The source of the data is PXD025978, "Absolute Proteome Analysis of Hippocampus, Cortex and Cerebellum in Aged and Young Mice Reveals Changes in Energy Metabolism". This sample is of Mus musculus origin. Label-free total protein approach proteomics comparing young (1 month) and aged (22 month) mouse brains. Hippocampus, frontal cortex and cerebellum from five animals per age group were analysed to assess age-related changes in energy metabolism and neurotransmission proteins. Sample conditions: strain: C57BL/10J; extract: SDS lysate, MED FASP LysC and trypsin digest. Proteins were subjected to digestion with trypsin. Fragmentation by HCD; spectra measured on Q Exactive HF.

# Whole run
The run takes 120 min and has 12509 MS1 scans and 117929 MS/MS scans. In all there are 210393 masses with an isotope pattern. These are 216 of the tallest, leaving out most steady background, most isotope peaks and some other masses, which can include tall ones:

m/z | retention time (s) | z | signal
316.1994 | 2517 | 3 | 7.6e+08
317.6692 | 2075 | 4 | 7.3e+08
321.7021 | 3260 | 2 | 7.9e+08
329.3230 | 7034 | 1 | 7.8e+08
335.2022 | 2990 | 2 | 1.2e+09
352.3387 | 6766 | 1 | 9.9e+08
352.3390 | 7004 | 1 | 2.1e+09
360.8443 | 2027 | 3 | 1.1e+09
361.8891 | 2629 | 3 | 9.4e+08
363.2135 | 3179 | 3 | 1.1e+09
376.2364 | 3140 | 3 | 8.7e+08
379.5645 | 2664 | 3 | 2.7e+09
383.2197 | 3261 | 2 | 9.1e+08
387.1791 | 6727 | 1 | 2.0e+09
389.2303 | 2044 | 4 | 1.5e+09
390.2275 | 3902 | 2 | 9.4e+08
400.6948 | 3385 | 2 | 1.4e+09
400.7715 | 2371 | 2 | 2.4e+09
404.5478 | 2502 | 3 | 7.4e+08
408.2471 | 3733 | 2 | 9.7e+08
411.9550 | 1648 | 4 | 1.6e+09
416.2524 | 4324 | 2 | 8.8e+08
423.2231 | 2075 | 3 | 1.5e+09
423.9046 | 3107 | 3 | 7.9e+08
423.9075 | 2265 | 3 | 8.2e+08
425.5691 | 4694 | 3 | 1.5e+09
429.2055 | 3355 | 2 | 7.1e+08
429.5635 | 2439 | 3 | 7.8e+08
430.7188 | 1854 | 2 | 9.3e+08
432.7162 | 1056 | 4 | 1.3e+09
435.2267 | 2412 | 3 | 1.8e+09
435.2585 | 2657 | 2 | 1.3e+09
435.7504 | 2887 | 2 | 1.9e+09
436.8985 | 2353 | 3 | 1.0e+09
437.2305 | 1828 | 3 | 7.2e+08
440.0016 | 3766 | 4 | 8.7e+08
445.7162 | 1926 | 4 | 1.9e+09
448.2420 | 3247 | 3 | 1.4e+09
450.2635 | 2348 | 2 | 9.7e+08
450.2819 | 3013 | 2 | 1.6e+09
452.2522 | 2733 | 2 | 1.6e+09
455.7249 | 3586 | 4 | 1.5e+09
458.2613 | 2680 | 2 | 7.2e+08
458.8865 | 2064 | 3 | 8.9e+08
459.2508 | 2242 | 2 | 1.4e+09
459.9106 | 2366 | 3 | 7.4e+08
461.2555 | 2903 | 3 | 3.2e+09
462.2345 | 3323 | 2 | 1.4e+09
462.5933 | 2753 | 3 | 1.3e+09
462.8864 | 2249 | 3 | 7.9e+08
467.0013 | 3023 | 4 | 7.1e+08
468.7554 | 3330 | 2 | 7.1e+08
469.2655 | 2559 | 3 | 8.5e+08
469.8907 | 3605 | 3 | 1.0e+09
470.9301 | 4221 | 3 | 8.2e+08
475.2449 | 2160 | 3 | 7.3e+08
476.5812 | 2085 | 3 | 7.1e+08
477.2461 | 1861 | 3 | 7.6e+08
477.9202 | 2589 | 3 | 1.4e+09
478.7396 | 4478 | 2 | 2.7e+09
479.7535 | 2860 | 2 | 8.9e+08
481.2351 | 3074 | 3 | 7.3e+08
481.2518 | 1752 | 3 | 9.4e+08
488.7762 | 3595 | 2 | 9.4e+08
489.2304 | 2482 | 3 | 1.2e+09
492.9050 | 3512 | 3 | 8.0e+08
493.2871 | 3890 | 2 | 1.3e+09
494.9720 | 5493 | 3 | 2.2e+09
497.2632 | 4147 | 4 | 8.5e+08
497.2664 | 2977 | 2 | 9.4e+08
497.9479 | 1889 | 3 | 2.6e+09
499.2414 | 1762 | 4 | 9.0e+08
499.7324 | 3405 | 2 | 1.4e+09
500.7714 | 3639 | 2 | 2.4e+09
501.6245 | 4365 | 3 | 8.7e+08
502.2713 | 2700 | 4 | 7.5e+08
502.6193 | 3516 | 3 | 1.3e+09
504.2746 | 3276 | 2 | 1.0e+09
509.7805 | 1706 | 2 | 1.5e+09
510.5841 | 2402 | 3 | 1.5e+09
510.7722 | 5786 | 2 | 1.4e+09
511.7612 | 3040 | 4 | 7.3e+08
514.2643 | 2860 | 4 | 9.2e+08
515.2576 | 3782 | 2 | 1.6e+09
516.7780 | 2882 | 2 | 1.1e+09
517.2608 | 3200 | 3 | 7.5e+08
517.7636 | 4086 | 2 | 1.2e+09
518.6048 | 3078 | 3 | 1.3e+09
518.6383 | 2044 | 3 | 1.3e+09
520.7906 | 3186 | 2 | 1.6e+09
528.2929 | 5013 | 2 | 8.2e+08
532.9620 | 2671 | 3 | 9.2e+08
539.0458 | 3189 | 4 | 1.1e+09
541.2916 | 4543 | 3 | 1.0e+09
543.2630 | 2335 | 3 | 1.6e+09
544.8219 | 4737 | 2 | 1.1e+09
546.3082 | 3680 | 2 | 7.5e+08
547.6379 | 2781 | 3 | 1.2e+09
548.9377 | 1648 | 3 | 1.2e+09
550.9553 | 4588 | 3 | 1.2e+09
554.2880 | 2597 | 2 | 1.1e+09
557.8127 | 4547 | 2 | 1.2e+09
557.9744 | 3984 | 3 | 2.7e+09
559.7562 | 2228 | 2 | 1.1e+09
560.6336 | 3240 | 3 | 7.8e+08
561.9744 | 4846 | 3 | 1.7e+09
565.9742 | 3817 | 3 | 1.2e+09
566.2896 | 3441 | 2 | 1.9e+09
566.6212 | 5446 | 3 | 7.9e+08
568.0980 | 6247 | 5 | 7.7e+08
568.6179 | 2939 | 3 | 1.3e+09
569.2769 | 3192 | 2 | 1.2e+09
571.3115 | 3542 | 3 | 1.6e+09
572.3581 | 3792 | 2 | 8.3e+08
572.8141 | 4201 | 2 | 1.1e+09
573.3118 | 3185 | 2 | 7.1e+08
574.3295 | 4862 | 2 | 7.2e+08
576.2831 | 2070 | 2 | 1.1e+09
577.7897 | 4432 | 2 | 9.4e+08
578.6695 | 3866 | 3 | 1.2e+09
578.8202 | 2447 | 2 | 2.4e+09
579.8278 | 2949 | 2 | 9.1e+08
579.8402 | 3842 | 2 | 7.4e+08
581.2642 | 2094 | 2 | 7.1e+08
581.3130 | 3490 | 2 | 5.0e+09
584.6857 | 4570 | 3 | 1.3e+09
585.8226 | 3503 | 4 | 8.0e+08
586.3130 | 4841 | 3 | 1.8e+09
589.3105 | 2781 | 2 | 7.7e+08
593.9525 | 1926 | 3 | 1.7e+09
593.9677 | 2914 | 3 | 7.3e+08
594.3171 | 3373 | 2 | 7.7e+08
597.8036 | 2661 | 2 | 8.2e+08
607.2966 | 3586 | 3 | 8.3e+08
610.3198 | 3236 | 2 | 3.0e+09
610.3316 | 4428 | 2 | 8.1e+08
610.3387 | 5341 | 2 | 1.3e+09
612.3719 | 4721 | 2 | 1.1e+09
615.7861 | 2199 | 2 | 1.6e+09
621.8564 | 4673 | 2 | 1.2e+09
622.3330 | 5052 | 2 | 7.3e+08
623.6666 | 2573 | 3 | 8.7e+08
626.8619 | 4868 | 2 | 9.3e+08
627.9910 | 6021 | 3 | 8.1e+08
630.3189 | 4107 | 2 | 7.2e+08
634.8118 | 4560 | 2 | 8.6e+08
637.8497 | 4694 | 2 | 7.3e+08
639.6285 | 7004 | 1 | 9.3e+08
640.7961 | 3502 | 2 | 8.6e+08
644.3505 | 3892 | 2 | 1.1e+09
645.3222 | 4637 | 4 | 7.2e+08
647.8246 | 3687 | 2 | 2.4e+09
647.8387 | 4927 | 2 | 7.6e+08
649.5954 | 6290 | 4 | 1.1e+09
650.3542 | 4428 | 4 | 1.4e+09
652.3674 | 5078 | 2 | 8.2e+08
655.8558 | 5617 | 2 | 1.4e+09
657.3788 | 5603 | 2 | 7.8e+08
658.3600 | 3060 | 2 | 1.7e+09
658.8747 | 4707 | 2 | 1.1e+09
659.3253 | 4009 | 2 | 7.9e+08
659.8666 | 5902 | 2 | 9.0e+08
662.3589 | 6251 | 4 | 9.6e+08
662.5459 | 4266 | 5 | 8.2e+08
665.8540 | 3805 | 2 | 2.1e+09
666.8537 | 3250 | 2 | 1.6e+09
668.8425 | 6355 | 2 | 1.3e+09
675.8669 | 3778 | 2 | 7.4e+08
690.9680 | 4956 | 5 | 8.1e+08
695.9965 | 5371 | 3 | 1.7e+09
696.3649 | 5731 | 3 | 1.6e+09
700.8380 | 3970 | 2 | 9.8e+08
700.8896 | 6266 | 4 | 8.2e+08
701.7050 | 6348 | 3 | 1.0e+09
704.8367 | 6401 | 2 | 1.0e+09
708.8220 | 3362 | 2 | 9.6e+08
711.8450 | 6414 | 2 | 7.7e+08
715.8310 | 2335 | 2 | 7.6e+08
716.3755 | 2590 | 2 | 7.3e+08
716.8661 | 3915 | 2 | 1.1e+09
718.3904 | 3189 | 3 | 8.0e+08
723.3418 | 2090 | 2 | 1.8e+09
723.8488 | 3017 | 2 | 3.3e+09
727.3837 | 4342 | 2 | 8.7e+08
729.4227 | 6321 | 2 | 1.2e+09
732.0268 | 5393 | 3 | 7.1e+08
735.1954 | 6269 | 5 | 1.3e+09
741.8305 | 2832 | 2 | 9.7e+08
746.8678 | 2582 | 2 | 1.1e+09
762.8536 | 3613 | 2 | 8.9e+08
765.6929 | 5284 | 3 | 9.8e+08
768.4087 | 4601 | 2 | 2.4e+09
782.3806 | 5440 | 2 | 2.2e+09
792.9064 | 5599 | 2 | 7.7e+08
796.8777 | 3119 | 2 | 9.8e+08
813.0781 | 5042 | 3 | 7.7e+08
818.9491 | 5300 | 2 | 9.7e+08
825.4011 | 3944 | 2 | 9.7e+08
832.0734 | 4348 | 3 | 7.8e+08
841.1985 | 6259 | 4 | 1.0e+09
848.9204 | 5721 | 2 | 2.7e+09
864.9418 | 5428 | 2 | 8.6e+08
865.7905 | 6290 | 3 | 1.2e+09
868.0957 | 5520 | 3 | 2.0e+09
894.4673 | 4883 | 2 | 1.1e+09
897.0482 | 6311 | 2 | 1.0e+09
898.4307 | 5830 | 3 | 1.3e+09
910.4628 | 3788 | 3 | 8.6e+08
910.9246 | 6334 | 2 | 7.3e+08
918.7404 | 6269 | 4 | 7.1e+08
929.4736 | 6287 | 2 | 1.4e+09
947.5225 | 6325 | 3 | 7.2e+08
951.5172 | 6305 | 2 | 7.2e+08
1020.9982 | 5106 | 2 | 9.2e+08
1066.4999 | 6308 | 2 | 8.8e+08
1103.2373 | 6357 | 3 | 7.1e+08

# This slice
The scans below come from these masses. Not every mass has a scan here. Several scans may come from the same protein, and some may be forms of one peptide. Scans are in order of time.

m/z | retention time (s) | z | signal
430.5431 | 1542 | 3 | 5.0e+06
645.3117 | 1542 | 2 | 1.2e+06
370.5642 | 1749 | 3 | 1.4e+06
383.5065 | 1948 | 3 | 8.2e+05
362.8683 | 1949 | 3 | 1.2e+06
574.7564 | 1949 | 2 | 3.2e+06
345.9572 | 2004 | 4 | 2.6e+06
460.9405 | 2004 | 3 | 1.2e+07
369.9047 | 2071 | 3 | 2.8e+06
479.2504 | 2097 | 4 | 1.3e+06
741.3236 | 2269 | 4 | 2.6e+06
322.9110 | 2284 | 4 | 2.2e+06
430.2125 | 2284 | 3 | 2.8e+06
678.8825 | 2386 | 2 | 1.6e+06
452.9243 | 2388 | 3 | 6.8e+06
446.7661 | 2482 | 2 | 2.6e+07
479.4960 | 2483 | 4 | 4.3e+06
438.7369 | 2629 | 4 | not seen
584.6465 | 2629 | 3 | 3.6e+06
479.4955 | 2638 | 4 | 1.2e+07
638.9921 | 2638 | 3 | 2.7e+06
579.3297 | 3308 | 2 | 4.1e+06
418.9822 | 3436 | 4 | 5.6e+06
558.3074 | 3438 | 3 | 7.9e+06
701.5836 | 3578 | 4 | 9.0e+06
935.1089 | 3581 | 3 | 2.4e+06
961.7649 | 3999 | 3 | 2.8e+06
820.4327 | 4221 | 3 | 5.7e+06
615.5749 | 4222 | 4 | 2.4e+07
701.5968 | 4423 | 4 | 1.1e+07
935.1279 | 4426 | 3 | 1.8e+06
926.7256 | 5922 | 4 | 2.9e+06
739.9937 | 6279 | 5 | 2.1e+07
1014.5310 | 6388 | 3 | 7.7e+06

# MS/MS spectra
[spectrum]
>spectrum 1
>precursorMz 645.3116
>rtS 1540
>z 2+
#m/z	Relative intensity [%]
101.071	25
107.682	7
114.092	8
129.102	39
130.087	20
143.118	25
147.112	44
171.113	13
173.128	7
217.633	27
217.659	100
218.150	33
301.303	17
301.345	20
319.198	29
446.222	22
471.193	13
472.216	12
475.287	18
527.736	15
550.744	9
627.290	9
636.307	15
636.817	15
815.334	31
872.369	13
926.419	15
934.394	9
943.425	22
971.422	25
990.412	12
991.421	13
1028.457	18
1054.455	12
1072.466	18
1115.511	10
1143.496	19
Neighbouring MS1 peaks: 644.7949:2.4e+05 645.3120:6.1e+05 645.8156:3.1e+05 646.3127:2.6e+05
Fragment ions:
147.11,y1
129.10,y1-H2O
218.15,y2
815.33,b7
319.20,y3
971.42,b9
943.43,a9
130.09,y1-NH3
1143.50,b11
1072.47,b10
475.29,y5
636.31,precursor-H2O^2
527.74,b10-H2O^2
1054.46,b10-H2O
1115.51,a11
Likeliest peptide: LPCRDDDGVTAK
Conf.: strong

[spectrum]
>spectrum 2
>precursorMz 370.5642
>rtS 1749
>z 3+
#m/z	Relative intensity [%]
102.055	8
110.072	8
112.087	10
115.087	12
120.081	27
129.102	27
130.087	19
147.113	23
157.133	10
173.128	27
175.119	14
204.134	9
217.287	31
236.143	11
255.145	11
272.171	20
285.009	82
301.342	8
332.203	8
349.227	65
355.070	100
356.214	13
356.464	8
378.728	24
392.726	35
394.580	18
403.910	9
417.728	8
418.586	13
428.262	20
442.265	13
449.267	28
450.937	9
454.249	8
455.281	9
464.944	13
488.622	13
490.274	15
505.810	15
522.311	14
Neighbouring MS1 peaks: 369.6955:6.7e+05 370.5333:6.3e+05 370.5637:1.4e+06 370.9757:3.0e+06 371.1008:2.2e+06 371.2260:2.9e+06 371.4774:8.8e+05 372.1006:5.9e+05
Fragment ions:
173.13,a2
129.10,y1-H2O
147.11,y1
130.09,y1-NH3
112.09,imm. R-NH3
455.28,y8^2
110.07,imm. H
Likeliest peptide: SLGRHISIVK
Conf.: weak

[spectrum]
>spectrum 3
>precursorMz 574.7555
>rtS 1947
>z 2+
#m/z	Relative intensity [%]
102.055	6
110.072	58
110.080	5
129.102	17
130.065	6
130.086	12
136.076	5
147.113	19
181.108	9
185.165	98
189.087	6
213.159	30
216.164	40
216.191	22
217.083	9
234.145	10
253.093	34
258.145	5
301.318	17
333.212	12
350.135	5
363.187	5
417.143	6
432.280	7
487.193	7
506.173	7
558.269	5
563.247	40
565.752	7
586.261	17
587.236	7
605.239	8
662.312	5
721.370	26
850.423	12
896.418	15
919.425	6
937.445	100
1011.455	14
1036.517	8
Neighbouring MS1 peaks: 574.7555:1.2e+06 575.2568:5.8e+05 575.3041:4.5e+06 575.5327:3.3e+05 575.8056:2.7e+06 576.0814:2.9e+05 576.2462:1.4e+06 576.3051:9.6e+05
Fragment ions:
110.07,imm. H
563.25,y5
253.09,b2
147.11,y1
586.26,b5
129.10,y1-H2O
896.42,y8
130.09,y1-NH3
565.75,precursor-H2O^2
487.19,b4
417.14,internal PCSE
102.06,imm. E
662.31,y6
350.14,internal DSF
558.27,a5
363.19,y3
258.15,y2-H2O
Likeliest peptide: HDSFVPCSEK
Conf.: very strong
Further peaks fit a co-eluting peptide: LVSESSDVVSK, 2+, precursor 575.30. Ions: b2 213.16, y2 234.15, y3 333.21, y4 432.28, y7 721.37, y9 937.45, y10 1036.52

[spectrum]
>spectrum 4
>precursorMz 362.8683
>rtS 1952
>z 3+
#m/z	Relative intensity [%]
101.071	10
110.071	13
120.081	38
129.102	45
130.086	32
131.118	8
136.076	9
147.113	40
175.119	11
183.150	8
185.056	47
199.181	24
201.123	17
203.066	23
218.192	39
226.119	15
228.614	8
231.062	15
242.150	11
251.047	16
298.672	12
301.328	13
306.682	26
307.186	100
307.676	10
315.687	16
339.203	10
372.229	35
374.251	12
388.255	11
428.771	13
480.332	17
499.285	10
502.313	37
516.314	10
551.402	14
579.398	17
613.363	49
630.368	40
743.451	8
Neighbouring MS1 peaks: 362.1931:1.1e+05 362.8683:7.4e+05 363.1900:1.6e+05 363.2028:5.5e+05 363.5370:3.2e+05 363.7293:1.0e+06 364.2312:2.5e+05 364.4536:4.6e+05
Fragment ions:
129.10,y1-H2O
147.11,y1
630.37,y5
502.31,y4
372.23,y6^2
130.09,y1-NH3
203.07,a2
315.69,y5^2
231.06,b2
428.77,y7^2
374.25,y3
101.07,imm. Q
743.45,y6
Likeliest peptide: DDLLQQARK
Conf.: very strong

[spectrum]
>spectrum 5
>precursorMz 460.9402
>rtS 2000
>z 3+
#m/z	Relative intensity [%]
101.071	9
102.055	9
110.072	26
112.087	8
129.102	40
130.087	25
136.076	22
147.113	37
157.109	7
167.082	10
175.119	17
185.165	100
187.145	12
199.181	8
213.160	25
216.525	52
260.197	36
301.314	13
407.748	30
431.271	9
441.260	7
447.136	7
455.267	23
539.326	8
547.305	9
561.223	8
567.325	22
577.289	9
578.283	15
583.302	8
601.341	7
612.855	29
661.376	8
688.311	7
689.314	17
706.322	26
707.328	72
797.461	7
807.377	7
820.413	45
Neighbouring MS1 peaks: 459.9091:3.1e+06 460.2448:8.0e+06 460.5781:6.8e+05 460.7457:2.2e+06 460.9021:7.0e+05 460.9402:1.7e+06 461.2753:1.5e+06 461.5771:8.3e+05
Fragment ions:
407.75,y7^2
612.86,y11^2
455.27,precursor-NH3^3
567.33,b5
175.12,y1
547.31,b10^2
102.06,imm. E
539.33,a5
112.09,imm. R-NH3
157.11,y1-H2O
797.46,y7-NH3
601.34,y5-NH3
Likeliest peptide: RPALEPVRSSLR
Conf.: strong

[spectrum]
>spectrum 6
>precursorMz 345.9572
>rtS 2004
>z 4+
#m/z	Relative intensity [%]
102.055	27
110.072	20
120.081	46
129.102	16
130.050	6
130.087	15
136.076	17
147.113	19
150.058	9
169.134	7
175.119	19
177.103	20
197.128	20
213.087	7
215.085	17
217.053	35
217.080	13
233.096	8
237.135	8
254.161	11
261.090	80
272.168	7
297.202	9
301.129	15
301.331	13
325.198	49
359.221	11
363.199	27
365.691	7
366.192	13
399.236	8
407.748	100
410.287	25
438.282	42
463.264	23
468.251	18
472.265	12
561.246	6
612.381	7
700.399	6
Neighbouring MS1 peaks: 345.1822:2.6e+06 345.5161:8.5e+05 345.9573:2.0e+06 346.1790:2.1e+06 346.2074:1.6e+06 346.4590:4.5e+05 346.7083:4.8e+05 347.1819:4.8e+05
Fragment ions:
407.75,y7^2
325.20,b3
438.28,b4
102.06,imm. E
410.29,a4
463.26,y8-H2O^2
175.12,y1
472.27,y8^2
254.16,b2
359.22,y6^2
297.20,a3
399.24,y7-NH3^2
237.14,b2-NH3
272.17,y7^3
Likeliest peptide: RPALEPVRSSLR
Conf.: very strong

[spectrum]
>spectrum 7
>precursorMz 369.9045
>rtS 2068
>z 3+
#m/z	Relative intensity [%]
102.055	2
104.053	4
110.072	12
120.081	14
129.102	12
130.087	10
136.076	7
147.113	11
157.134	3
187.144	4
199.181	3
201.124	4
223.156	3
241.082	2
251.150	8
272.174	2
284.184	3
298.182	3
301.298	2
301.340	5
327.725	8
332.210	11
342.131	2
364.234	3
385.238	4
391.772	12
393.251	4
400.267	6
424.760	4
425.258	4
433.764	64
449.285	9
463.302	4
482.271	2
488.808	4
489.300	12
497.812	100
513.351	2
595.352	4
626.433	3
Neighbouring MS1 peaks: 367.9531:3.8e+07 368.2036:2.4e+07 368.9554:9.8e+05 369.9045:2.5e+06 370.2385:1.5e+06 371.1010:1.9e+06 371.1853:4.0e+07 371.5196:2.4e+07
Fragment ions:
497.81,y8^2
391.77,y6^2
489.30,y8-NH3^2
129.10,y1-H2O
147.11,y1
332.21,y8^3
130.09,y1-NH3
449.29,y7^2
400.27,y3
595.35,b5
488.81,y8-H2O^2
626.43,y5
298.18,b5^2
513.35,y4
482.27,b4
Likeliest peptide: LPDRILPRK
Conf.: very strong

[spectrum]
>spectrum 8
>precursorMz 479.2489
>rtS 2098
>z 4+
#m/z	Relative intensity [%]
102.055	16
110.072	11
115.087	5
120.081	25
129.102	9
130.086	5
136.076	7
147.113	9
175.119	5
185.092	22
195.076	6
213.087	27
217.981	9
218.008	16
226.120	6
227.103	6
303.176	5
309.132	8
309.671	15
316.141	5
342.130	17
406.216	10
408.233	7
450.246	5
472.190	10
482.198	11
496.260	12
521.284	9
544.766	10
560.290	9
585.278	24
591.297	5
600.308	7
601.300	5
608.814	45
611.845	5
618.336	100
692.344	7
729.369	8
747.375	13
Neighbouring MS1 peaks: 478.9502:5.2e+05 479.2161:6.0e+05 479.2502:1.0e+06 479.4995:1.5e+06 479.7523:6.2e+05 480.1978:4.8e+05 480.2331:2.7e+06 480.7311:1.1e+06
Fragment ions:
608.81,y10^2
585.28,b5
496.26,y8^2
110.07,imm. H
406.22,y10^3
472.19,b4
560.29,y9^2
129.10,y1-H2O
147.11,y1
309.13,b3
600.31,y10-NH3^2
136.08,imm. Y
130.09,y1-NH3
Likeliest peptide: NGHYIIPQMADRSRQK
Conf.: strong
Further peaks fit a co-eluting peptide: DPEPAFQR, 2+, precursor 480.23. Ions: y1 175.12, b2 213.09, y2 303.18, b3 342.13, y3 450.25, y4 521.28, y5 618.34, y6 747.38

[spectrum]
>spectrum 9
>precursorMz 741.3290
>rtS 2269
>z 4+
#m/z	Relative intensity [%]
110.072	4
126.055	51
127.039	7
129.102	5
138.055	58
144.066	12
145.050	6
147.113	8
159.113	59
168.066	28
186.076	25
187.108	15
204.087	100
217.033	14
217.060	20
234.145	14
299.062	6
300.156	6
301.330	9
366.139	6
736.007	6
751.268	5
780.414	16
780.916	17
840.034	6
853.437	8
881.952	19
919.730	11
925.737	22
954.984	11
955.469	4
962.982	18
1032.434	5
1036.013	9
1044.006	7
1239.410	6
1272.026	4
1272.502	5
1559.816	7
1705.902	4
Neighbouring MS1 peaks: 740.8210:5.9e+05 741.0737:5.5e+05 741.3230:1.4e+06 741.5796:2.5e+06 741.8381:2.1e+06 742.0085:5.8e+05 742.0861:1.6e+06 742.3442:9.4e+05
Fragment ions:
159.11,a2
925.74,y24^3
187.11,b2
234.15,y2
147.11,y1
1239.41,y11
751.27,y7
129.10,y1-H2O
110.07,imm. H
Likeliest peptide: SVEEELHQRGHVAHLEDDEGDDDDSK at M+1
Conf.: weak

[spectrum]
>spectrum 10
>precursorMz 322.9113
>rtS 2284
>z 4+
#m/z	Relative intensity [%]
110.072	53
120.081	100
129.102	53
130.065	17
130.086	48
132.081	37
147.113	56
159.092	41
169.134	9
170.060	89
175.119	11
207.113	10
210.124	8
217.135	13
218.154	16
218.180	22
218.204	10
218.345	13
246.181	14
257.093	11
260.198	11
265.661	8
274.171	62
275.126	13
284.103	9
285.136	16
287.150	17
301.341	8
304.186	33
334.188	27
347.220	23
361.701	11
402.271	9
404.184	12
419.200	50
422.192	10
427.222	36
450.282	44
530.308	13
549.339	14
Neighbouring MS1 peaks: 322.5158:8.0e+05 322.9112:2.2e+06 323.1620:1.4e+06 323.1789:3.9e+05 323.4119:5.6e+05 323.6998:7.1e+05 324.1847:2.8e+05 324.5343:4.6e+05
Fragment ions:
120.08,imm. F
147.11,y1
129.10,y1-H2O
110.07,imm. H
130.09,y1-NH3
159.09,imm. W
334.19,y5^2
246.18,y2
530.31,y4
422.19,internal FHH
265.66,y4^2
Likeliest peptide: WSNSFHHFVK
Conf.: strong

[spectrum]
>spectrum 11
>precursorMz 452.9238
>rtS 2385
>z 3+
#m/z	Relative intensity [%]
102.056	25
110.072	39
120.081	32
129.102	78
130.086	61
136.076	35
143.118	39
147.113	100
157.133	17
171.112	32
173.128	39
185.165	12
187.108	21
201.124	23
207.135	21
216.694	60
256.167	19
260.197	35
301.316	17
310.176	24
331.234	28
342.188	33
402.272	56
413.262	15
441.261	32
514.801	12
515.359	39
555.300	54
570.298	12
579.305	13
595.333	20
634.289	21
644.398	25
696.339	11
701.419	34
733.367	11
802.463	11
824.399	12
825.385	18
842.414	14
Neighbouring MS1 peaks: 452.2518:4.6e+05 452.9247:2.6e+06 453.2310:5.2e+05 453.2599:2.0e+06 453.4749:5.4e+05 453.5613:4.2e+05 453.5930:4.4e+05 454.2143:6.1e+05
Fragment ions:
147.11,y1
129.10,y1-H2O
130.09,y1-NH3
402.27,y4
555.30,b5
515.36,y5
260.20,y2
701.42,y7
342.19,b3
441.26,b4
331.23,y3
102.06,imm. E
644.40,y6
256.17,internal LAA
825.39,b8-NH3
413.26,a4
842.41,b8
824.40,b8-H2O
802.46,y8
696.34,b7-NH3
Likeliest peptide: ARNVNTGELAAIK
Conf.: very strong

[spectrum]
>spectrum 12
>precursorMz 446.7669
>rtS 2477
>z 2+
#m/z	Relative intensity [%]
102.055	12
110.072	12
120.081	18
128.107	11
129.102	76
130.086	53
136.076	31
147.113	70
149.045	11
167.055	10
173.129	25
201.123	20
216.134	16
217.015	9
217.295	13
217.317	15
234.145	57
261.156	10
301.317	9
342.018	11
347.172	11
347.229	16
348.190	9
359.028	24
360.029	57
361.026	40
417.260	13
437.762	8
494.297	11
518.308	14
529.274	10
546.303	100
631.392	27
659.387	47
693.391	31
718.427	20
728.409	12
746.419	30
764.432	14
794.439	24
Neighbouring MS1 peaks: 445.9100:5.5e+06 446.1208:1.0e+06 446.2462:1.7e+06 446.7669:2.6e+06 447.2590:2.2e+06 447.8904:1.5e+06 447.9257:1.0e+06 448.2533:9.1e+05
Fragment ions:
546.30,b4
129.10,y1-H2O
147.11,y1
234.15,y2
130.09,y1-NH3
659.39,b5
746.42,b6
631.39,a5
173.13,internal LS-CO
718.43,a6
201.12,internal LS
120.08,imm. F
216.13,y2-H2O
347.23,y3
518.31,a4
417.26,b3
728.41,b6-H2O
102.06,imm. E
529.27,b4-NH3
437.76,precursor-H2O^2
Likeliest peptide: RFLELSK
Conf.: moderate

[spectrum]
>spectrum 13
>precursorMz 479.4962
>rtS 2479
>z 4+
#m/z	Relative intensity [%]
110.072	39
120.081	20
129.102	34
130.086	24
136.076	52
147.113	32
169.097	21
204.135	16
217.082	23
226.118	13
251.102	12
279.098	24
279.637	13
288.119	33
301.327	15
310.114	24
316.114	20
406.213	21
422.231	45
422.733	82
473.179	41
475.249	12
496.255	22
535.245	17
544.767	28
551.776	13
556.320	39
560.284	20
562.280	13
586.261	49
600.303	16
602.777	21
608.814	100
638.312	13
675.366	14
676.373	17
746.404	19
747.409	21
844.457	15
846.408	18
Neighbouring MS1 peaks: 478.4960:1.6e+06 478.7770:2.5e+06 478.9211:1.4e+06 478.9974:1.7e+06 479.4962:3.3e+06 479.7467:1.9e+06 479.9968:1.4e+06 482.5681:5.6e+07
Compared with scan 8, the neutral mass is about 0.99 Da heavier. The peaks in common include that scan's y1, y8^2, y9^2, y10^2 and y10^3. Moved by the same mass: that scan's b3 to 310.11, b4 to 473.18, b5 to 586.26.
Fragment ions:
608.81,y10^2
136.08,imm. Y
586.26,b5
473.18,b4
110.07,imm. H
129.10,y1-H2O
147.11,y1
310.11,b3
130.09,y1-NH3
496.26,y8^2
406.21,y10^3
560.28,y9^2
600.30,y10-NH3^2
551.78,y9-NH3^2
226.12,internal PQ
Likeliest peptide: N(+0.98)GHYIIPQMADRSRQK
Conf.: strong

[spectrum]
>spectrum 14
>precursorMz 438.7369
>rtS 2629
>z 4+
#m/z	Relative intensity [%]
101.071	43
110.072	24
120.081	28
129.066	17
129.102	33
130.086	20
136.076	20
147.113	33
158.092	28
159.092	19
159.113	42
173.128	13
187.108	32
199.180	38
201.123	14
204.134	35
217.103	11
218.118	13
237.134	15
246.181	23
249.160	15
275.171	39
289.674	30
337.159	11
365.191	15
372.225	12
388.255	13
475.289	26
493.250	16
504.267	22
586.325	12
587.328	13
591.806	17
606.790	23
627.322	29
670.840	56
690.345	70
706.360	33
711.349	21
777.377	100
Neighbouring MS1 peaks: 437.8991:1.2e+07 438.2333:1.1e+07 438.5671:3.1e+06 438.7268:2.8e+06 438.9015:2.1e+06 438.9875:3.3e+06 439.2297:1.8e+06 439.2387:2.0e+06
Fragment ions:
670.84,y11^2
101.07,imm. Q
199.18,a2
147.11,y1
129.10,y1-H2O
706.36,y12^2
627.32,y10^2
136.08,imm. Y
130.09,y1-NH3
591.81,y9^2
Likeliest peptide: LLNASAYRLQSECRK
Conf.: strong
Further peaks fit a co-eluting peptide: GAVHQLCQSLAGK, 3+, precursor 437.90. Ions: b2 129.07, y2 204.13, y3 275.17, b4 365.19, y4 388.26, y5 475.29, b5 493.25

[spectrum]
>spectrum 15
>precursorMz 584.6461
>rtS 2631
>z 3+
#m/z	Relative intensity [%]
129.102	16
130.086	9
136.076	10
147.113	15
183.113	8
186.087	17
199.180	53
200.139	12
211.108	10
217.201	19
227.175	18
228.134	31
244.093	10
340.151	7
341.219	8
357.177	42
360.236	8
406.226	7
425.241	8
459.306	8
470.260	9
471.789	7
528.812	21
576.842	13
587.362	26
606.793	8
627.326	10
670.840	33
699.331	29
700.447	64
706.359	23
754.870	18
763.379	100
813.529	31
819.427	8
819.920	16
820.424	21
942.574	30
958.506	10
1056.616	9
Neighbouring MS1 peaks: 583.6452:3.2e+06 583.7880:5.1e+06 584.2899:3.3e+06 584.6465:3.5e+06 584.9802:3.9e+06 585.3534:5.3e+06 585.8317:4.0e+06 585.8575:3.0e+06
The same neutral mass as scan 14, in a different charge state and at about the same time. Shared peaks include that scan's y1, y10^2, y11^2 and y12^2.
Fragment ions:
763.38,y13^2
199.18,a2
670.84,y11^2
706.36,y12^2
820.42,y14^2 13C
227.18,b2
754.87,y13-NH3^2
129.10,y1-H2O
819.92,y14^2
147.11,y1
136.08,imm. Y
627.33,y10^2
130.09,y1-NH3
341.22,b3
406.23,y3
Likeliest peptide: LLNASAYRLQSECRK
Conf.: very strong
Further peaks fit a co-eluting peptide: LNEILQVRGK, 2+, precursor 585.35. Ions: b2 228.13, b3 357.18, y3 360.24, y4 459.31, b4 470.26, y5 587.36, y6 700.45, y7 813.53, y8 942.57, y9 1056.62

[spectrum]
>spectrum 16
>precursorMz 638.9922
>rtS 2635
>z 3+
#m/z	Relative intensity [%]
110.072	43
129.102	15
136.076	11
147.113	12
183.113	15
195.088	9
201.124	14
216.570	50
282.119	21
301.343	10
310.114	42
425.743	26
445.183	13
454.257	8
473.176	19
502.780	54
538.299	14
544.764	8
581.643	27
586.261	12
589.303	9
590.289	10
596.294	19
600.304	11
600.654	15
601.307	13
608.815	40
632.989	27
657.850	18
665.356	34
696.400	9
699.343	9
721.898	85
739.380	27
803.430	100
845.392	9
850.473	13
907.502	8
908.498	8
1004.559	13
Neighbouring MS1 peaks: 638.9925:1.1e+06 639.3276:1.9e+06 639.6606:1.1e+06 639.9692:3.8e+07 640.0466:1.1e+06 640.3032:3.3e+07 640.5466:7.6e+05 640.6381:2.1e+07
The same neutral mass as scan 13, in a different charge state, but 3 min later. The peaks in common include scan 13's b3, b4, b5, y1 and y10^2.
Fragment ions:
803.43,y13^2
721.90,y12^2
110.07,imm. H
310.11,b3
608.82,y10^2
665.36,y11^2
581.64,y14^3
632.99,precursor-H2O^3
282.12,a3
473.18,b4
129.10,y1-H2O
445.18,a4
586.26,b5
147.11,y1
136.08,imm. Y
600.30,y10-NH3^2
195.09,internal GH
699.34,b6
Likeliest peptide: N(+0.98)GHYIIPQMADRSRQK
Conf.: strong

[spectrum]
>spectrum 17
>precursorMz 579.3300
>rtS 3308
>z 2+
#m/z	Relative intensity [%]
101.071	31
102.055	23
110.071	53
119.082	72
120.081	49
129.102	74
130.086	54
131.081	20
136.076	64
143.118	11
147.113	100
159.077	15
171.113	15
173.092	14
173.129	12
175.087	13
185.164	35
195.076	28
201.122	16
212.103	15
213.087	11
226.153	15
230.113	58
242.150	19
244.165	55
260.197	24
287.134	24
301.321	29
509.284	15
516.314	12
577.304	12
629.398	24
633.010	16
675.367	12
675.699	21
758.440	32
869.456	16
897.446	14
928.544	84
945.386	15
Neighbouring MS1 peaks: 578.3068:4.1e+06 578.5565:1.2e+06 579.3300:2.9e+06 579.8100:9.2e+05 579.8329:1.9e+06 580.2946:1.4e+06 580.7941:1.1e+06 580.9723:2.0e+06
Fragment ions:
147.11,y1
928.54,y8
129.10,y1-H2O
230.11,b2
130.09,y1-NH3
758.44,y6
101.07,imm. Q
260.20,y2
629.40,y5
287.13,b3
102.06,imm. E
212.10,b2-H2O
516.31,y4
213.09,b2-NH3
Likeliest peptide: TQGLELQQIK
Conf.: very strong

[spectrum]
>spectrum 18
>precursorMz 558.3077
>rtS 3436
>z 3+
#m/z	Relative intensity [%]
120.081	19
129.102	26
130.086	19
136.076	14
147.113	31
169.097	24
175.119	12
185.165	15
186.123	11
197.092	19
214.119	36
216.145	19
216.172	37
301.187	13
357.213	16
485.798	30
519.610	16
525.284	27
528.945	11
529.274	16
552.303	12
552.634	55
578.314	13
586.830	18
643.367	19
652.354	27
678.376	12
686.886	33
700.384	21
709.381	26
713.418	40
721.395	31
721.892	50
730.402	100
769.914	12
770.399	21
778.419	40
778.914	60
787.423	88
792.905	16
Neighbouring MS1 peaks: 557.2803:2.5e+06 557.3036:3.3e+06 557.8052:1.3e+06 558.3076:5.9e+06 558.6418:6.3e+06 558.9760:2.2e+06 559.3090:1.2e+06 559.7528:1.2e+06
Fragment ions:
730.40,y12^2
787.42,y13^2
778.91,y13-NH3^2
552.63,precursor-NH3^3
721.89,y12-NH3^2
778.42,y13-H2O^2
214.12,b2
686.89,y11^2
721.40,y12-H2O^2
485.80,y7^2
525.28,y13^3
197.09,b2-NH3
643.37,y10^2
586.83,y9^2
578.31,y9-NH3^2
552.30,precursor-H2O^3
678.38,y11-NH3^2
175.12,y1
186.12,a2
Likeliest peptide: VNSSLSDELRRLQR
Conf.: very strong

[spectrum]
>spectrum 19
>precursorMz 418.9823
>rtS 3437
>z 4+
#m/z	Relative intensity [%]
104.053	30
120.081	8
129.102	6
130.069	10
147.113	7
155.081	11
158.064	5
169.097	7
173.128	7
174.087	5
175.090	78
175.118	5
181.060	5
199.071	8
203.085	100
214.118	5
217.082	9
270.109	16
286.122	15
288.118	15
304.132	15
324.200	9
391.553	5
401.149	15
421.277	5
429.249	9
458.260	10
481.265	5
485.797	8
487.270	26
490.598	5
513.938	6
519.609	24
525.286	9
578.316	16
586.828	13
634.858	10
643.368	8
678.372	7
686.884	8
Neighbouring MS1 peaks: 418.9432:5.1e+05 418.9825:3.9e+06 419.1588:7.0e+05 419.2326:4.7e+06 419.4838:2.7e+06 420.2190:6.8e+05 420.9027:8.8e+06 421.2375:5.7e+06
Same neutral mass as scan 18, in a different charge state and at about the same time. The peaks in common include that scan's b2, y1, y7^2, y9^2, y10^2, y11^2 and y13^3.
Fragment ions:
487.27,y12^3
578.32,y9-NH3^2
586.83,y9^2
458.26,y11^3
634.86,y10-NH3^2
324.20,y7^3
525.29,y13^3
429.25,y10^3
643.37,y10^2
686.88,y11^2
485.80,y7^2
678.37,y11-NH3^2
421.28,y6^2
175.12,y1
391.55,y9^3
214.12,b2
Likeliest peptide: VNSSLSDELRRLQR
Conf.: very strong

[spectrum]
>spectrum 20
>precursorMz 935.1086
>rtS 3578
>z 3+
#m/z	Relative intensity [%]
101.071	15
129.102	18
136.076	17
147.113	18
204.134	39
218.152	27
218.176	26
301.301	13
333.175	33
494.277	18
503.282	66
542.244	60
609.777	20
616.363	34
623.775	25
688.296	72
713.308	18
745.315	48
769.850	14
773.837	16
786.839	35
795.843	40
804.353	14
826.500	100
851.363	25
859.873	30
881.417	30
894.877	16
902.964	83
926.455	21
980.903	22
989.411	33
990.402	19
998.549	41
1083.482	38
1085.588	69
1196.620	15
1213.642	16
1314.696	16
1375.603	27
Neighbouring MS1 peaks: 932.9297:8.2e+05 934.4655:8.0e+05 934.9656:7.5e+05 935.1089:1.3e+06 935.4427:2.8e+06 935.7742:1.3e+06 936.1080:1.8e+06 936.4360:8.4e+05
Fragment ions:
826.50,y8
688.30,b13^2
1085.59,y11
503.28,y5
542.24,b11^2
745.32,b14^2
998.55,y10
795.84,b15^2
204.13,y2
1083.48,b11
786.84,b15-H2O^2
616.36,y6
989.41,b19^2
333.18,y3
881.42,b9
859.87,b16^2
1375.60,b13
851.36,b16-NH3^2
623.78,b12^2
980.90,b19-NH3^2
129.10,y1-H2O
147.11,y1
494.28,b4
136.08,imm. Y
1213.64,y12
1314.70,y13
894.88,b17-NH3^2
101.07,imm. Q
1196.62,y12-NH3
Likeliest peptide: LSRHGSGADSDYENTQSGDPLLGLEGK
Conf.: very strong

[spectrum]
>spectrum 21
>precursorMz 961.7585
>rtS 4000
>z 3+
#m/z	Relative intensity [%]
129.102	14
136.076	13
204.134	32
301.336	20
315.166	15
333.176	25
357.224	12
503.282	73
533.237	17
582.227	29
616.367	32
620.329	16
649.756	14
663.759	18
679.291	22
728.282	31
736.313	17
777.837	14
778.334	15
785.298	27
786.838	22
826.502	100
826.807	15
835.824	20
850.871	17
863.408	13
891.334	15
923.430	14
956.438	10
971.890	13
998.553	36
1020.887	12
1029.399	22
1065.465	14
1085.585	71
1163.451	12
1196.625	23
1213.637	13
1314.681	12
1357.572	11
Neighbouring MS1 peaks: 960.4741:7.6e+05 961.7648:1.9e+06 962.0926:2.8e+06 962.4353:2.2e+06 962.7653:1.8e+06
Relative to scan 20, the neutral mass is about 79.95 Da heavier. Recurring here: scan 20's y3, y5, y6, y8, y10, y11, y12 and y13. Moved by the same mass, divided by the ion's charge: scan 20's b11 to 1163.45, b11^2 to 582.23, b12^2 to 663.76, b13^2 to 728.28, b14^2 to 785.30.
Fragment ions:
826.50,y8
503.28,y5
1085.59,y11
998.55,y10
616.37,y6
204.13,y2
728.28,b13^2
582.23,b11^2
785.30,b14^2
333.18,y3
1196.63,y12-NH3
679.29,b13-H3PO4^2
786.84,b15-H3PO4^2
1029.40,b19^2
835.82,b15^2
663.76,b12^2
533.24,b11-H3PO4^2
850.87,b16-H3PO4^2
736.31,b14-H3PO4^2
620.33,b6-H3PO4
315.17,y3-H2O
891.33,b16-NH3^2
129.10,y1-H2O
1065.47,b11-H3PO4
863.41,b9-H3PO4
1213.64,y12
971.89,b18^2
136.08,imm. Y
1163.45,b11
1020.89,b19-NH3^2
357.22,b3
1314.68,y13
1357.57,b13-H3PO4
Likeliest peptide: LSRHGS(+79.97)GADSDYENTQSGDPLLGLEGK
Conf.: weak
Other contenders: LS(+79.97)RHGSGADSDYENTQSGDPLLGLEGK (very weak)
Too few site-determining ions to place the modification firmly.

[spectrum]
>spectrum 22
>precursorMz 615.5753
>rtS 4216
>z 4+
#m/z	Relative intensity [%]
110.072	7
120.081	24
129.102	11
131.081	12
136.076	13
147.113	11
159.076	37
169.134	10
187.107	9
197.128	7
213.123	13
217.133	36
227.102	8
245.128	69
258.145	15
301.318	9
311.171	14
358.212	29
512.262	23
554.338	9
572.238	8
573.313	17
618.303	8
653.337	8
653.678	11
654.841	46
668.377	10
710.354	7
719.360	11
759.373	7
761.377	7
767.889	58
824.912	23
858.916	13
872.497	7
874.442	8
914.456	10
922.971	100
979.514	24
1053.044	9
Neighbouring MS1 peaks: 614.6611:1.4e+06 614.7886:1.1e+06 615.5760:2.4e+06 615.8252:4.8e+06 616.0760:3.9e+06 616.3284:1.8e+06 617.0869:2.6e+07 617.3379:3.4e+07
Fragment ions:
922.97,y16^2
245.13,internal PF
767.89,y13^2
654.84,y11^2
159.08,b2
217.13,internal PF-CO
358.21,internal PFL
120.08,imm. F
979.51,y17^2
824.91,y14^2
512.26,y13^3
573.31,y10^2
258.15,b3
311.17,internal PVN
136.08,imm. Y
131.08,a2
719.36,y12^2
129.10,y1-H2O
147.11,y1
169.13,internal VP-CO
914.46,y16-NH3^2
668.38,internal PFLPVN
1053.04,y18^2
227.10,internal PE
874.44,y15^2
759.37,y13-NH3^2
197.13,internal VP
710.35,y12-H2O^2
Likeliest peptide: SAVPFLPVNPEYSATRNQGRQK
Conf.: very strong

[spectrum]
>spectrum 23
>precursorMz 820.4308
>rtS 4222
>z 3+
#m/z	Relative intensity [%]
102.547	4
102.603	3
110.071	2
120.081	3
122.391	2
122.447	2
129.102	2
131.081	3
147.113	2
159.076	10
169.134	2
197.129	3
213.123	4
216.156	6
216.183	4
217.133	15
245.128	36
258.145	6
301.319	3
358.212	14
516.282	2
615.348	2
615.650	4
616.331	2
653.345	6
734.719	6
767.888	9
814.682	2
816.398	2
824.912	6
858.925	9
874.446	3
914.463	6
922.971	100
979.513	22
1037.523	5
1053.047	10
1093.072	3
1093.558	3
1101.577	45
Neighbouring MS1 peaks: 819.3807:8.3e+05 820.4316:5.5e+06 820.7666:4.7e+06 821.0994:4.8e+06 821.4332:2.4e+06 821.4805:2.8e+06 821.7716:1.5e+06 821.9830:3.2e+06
The same neutral mass as scan 22, in a different charge state and at about the same time. Shared peaks include that scan's b3, y1, y13^2, y14^2, y15^2, y16^2, y17^2 and y18^2.
Fragment ions:
922.97,y16^2
1101.58,y19^2
245.13,internal PF
979.51,y17^2
217.13,internal PF-CO
358.21,internal PFL
159.08,b2
1053.05,y18^2
767.89,y13^2
914.46,y16-NH3^2
734.72,y19^3
258.15,b3
824.91,y14^2
874.45,y15^2
120.08,imm. F
197.13,internal VP
131.08,a2
169.13,internal VP-CO
147.11,y1
615.35,b6
816.40,y14-NH3^2
129.10,y1-H2O
Likeliest peptide: SAVPFLPVNPEYSATRNQGRQK
Conf.: strong

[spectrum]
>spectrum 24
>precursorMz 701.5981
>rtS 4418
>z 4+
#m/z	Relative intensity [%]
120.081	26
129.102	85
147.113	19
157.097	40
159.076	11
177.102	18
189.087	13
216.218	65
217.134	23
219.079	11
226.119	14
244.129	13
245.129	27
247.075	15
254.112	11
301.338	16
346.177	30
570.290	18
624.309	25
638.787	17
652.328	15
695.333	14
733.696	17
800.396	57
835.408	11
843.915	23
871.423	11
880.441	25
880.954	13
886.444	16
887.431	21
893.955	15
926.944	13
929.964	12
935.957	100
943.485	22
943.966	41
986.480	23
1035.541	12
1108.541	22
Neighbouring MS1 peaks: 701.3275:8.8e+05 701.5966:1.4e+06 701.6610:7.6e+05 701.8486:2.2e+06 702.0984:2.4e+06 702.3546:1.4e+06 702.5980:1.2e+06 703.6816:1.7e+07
Fragment ions:
935.96,y18^2
129.10,a2
800.40,y15^2
157.10,b2
346.18,internal PFT
245.13,internal PF
120.08,imm. F
624.31,y18^3
843.92,y16^2
217.13,internal PF-CO
986.48,y19^2
1108.54,y21^2
887.43,y17^2
147.11,y1
570.29,b7-H2O
638.79,y12^2
226.12,b3-H2O
695.33,y13^2
926.94,y18-H2O^2
244.13,b3
159.08,internal SA
835.41,y16-NH3^2
Likeliest peptide: GVSASSVPFTPSSPLLSCSQEGSRHASK
Conf.: strong

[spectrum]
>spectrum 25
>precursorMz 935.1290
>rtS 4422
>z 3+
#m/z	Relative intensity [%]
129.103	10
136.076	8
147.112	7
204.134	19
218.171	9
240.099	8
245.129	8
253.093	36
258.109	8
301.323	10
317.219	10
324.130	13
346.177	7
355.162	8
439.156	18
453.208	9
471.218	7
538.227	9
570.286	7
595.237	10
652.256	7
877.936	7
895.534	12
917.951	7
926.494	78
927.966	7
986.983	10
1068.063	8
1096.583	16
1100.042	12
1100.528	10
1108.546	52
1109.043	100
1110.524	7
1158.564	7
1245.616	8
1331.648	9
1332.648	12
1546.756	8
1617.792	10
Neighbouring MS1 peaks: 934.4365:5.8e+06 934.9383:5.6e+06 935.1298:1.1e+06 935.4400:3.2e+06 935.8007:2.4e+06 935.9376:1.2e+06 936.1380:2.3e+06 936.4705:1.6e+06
Fragment ions:
1109.04,y21^2 13C
1108.55,y21^2
1100.04,y21-NH3^2
129.10,a2
471.22,b6-H2O
147.11,y1
570.29,b7-H2O
Likeliest peptide: GVSASSVPFTPSSPLLSCSQEGSRHASK
Conf.: weak

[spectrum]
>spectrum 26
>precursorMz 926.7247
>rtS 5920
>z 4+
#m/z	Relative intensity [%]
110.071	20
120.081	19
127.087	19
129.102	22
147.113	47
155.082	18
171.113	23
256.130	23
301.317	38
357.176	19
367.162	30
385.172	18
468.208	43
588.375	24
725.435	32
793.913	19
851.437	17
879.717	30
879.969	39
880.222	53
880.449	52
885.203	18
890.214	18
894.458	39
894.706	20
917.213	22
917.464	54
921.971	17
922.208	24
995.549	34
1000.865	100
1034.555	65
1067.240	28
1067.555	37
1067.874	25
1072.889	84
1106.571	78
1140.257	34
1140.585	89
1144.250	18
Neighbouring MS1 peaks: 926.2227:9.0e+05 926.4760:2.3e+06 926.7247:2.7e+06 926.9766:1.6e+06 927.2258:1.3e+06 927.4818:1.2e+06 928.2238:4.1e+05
Fragment ions: no ion series assigned
Likeliest peptide: unassigned

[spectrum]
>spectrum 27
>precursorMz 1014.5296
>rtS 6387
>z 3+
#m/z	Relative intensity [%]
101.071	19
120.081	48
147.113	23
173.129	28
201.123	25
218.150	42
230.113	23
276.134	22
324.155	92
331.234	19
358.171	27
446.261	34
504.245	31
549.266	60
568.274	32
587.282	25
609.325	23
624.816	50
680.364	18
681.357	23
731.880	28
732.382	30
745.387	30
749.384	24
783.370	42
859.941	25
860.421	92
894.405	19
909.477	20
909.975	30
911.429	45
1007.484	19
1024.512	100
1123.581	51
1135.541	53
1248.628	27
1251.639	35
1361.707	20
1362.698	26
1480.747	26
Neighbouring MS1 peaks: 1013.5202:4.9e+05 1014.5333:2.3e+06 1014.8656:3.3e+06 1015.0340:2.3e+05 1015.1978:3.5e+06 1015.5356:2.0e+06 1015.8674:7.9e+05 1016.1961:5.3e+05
Fragment ions:
1024.51,y9
324.16,internal PPE
549.27,internal PPEPGA
1123.58,y10
120.08,imm. F
911.43,y8
218.15,y2
783.37,y7
1251.64,y11
446.26,y4
504.25,y9-NH3^2
909.98,y16-NH3^2 13C
173.13,a2
358.17,internal TQQ
1480.75,y13
587.28,internal PVDFQ
201.12,b2
749.38,b8
147.11,y1
230.11,internal TQ
609.33,y5
276.13,internal FQ
909.48,y16-NH3^2
331.23,y3
1007.48,y9-NH3
894.41,y8-NH3
101.07,imm. Q
680.36,y6
Likeliest peptide: TVPPEPGAPVDFQLLTQQVIQCAYDIAK
Conf.: very strong

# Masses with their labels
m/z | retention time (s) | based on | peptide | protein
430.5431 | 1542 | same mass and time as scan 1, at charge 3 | LPCRDDDGVTAK | Git1
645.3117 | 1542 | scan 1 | LPCRDDDGVTAK | Git1
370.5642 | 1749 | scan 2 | SLGRHISIVK (uncertain) | Git1, if the peptide is right
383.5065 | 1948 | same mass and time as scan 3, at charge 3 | HDSFVPCSEK | Git1
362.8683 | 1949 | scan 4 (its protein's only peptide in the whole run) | DDLLQQARK | Amfr (rests on one peptide)
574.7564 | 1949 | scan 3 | HDSFVPCSEK | Git1
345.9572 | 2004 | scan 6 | RPALEPVRSSLR | Git1
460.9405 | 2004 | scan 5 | RPALEPVRSSLR | Git1
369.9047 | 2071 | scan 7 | LPDRILPRK | Map4k3
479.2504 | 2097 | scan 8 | NGHYIIPQMADRSRQK | Git1
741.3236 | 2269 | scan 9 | SVEEELHQRGHVAHLEDDEGDDDDSK at M+1 (uncertain) | Map4k3, if the peptide is right
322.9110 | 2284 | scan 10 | WSNSFHHFVK | Map4k3
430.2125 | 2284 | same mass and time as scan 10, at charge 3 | WSNSFHHFVK | Map4k3
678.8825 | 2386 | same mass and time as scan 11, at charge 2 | ARNVNTGELAAIK | Map4k3
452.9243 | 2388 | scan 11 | ARNVNTGELAAIK | Map4k3
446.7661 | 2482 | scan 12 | RFLELSK (uncertain) | Git1, if the peptide is right
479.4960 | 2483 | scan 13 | N(+0.98)GHYIIPQMADRSRQK | Git1
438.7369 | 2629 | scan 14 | LLNASAYRLQSECRK | Git1
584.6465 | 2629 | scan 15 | LLNASAYRLQSECRK | Git1
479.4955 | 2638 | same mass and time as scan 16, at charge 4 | N(+0.98)GHYIIPQMADRSRQK | Git1
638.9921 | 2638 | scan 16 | N(+0.98)GHYIIPQMADRSRQK | Git1
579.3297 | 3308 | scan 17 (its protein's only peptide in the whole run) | TQGLELQQIK | Pxk (rests on one peptide)
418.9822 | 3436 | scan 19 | VNSSLSDELRRLQR | Git1
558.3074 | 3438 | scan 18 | VNSSLSDELRRLQR | Git1
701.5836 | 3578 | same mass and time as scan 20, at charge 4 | LSRHGSGADSDYENTQSGDPLLGLEGK | Git1
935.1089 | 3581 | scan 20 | LSRHGSGADSDYENTQSGDPLLGLEGK | Git1
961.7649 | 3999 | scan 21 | LSRHGS(+79.97)GADSDYENTQSGDPLLGLEGK (site uncertain) | Git1
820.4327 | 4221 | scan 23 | SAVPFLPVNPEYSATRNQGRQK | Git1
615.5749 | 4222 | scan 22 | SAVPFLPVNPEYSATRNQGRQK | Git1
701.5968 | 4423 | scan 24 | GVSASSVPFTPSSPLLSCSQEGSRHASK | Git1
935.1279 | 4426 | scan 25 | GVSASSVPFTPSSPLLSCSQEGSRHASK (uncertain) | Git1, if the peptide is right
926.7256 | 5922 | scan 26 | not assigned | -
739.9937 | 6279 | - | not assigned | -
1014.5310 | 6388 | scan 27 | TVPPEPGAPVDFQLLTQQVIQCAYDIAK | Git1

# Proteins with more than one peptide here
- Scans 1, 3, 5, 6, 8, 13, 14, 15, 16, 18, 19, 20, 21, 22, 23, 24 and 27: 10 peptides of ARF GTPase-activating protein GIT1 (Git1, Q68FF6). These scans cover residues 120-131, 243-258, 319-340, 455-468, 568-622, 677-686 and 701-755 of its 770 residues. Scans 2, 12 and 25 may belong here too.
- Scans 7, 10 and 11: 3 peptides of Mitogen-activated protein kinase kinase kinase kinase 3 (Map4k3, Q99JP0). These scans cover residues 33-45, 242-251 and 651-659 of its 894 residues. Scan 9 may belong here too.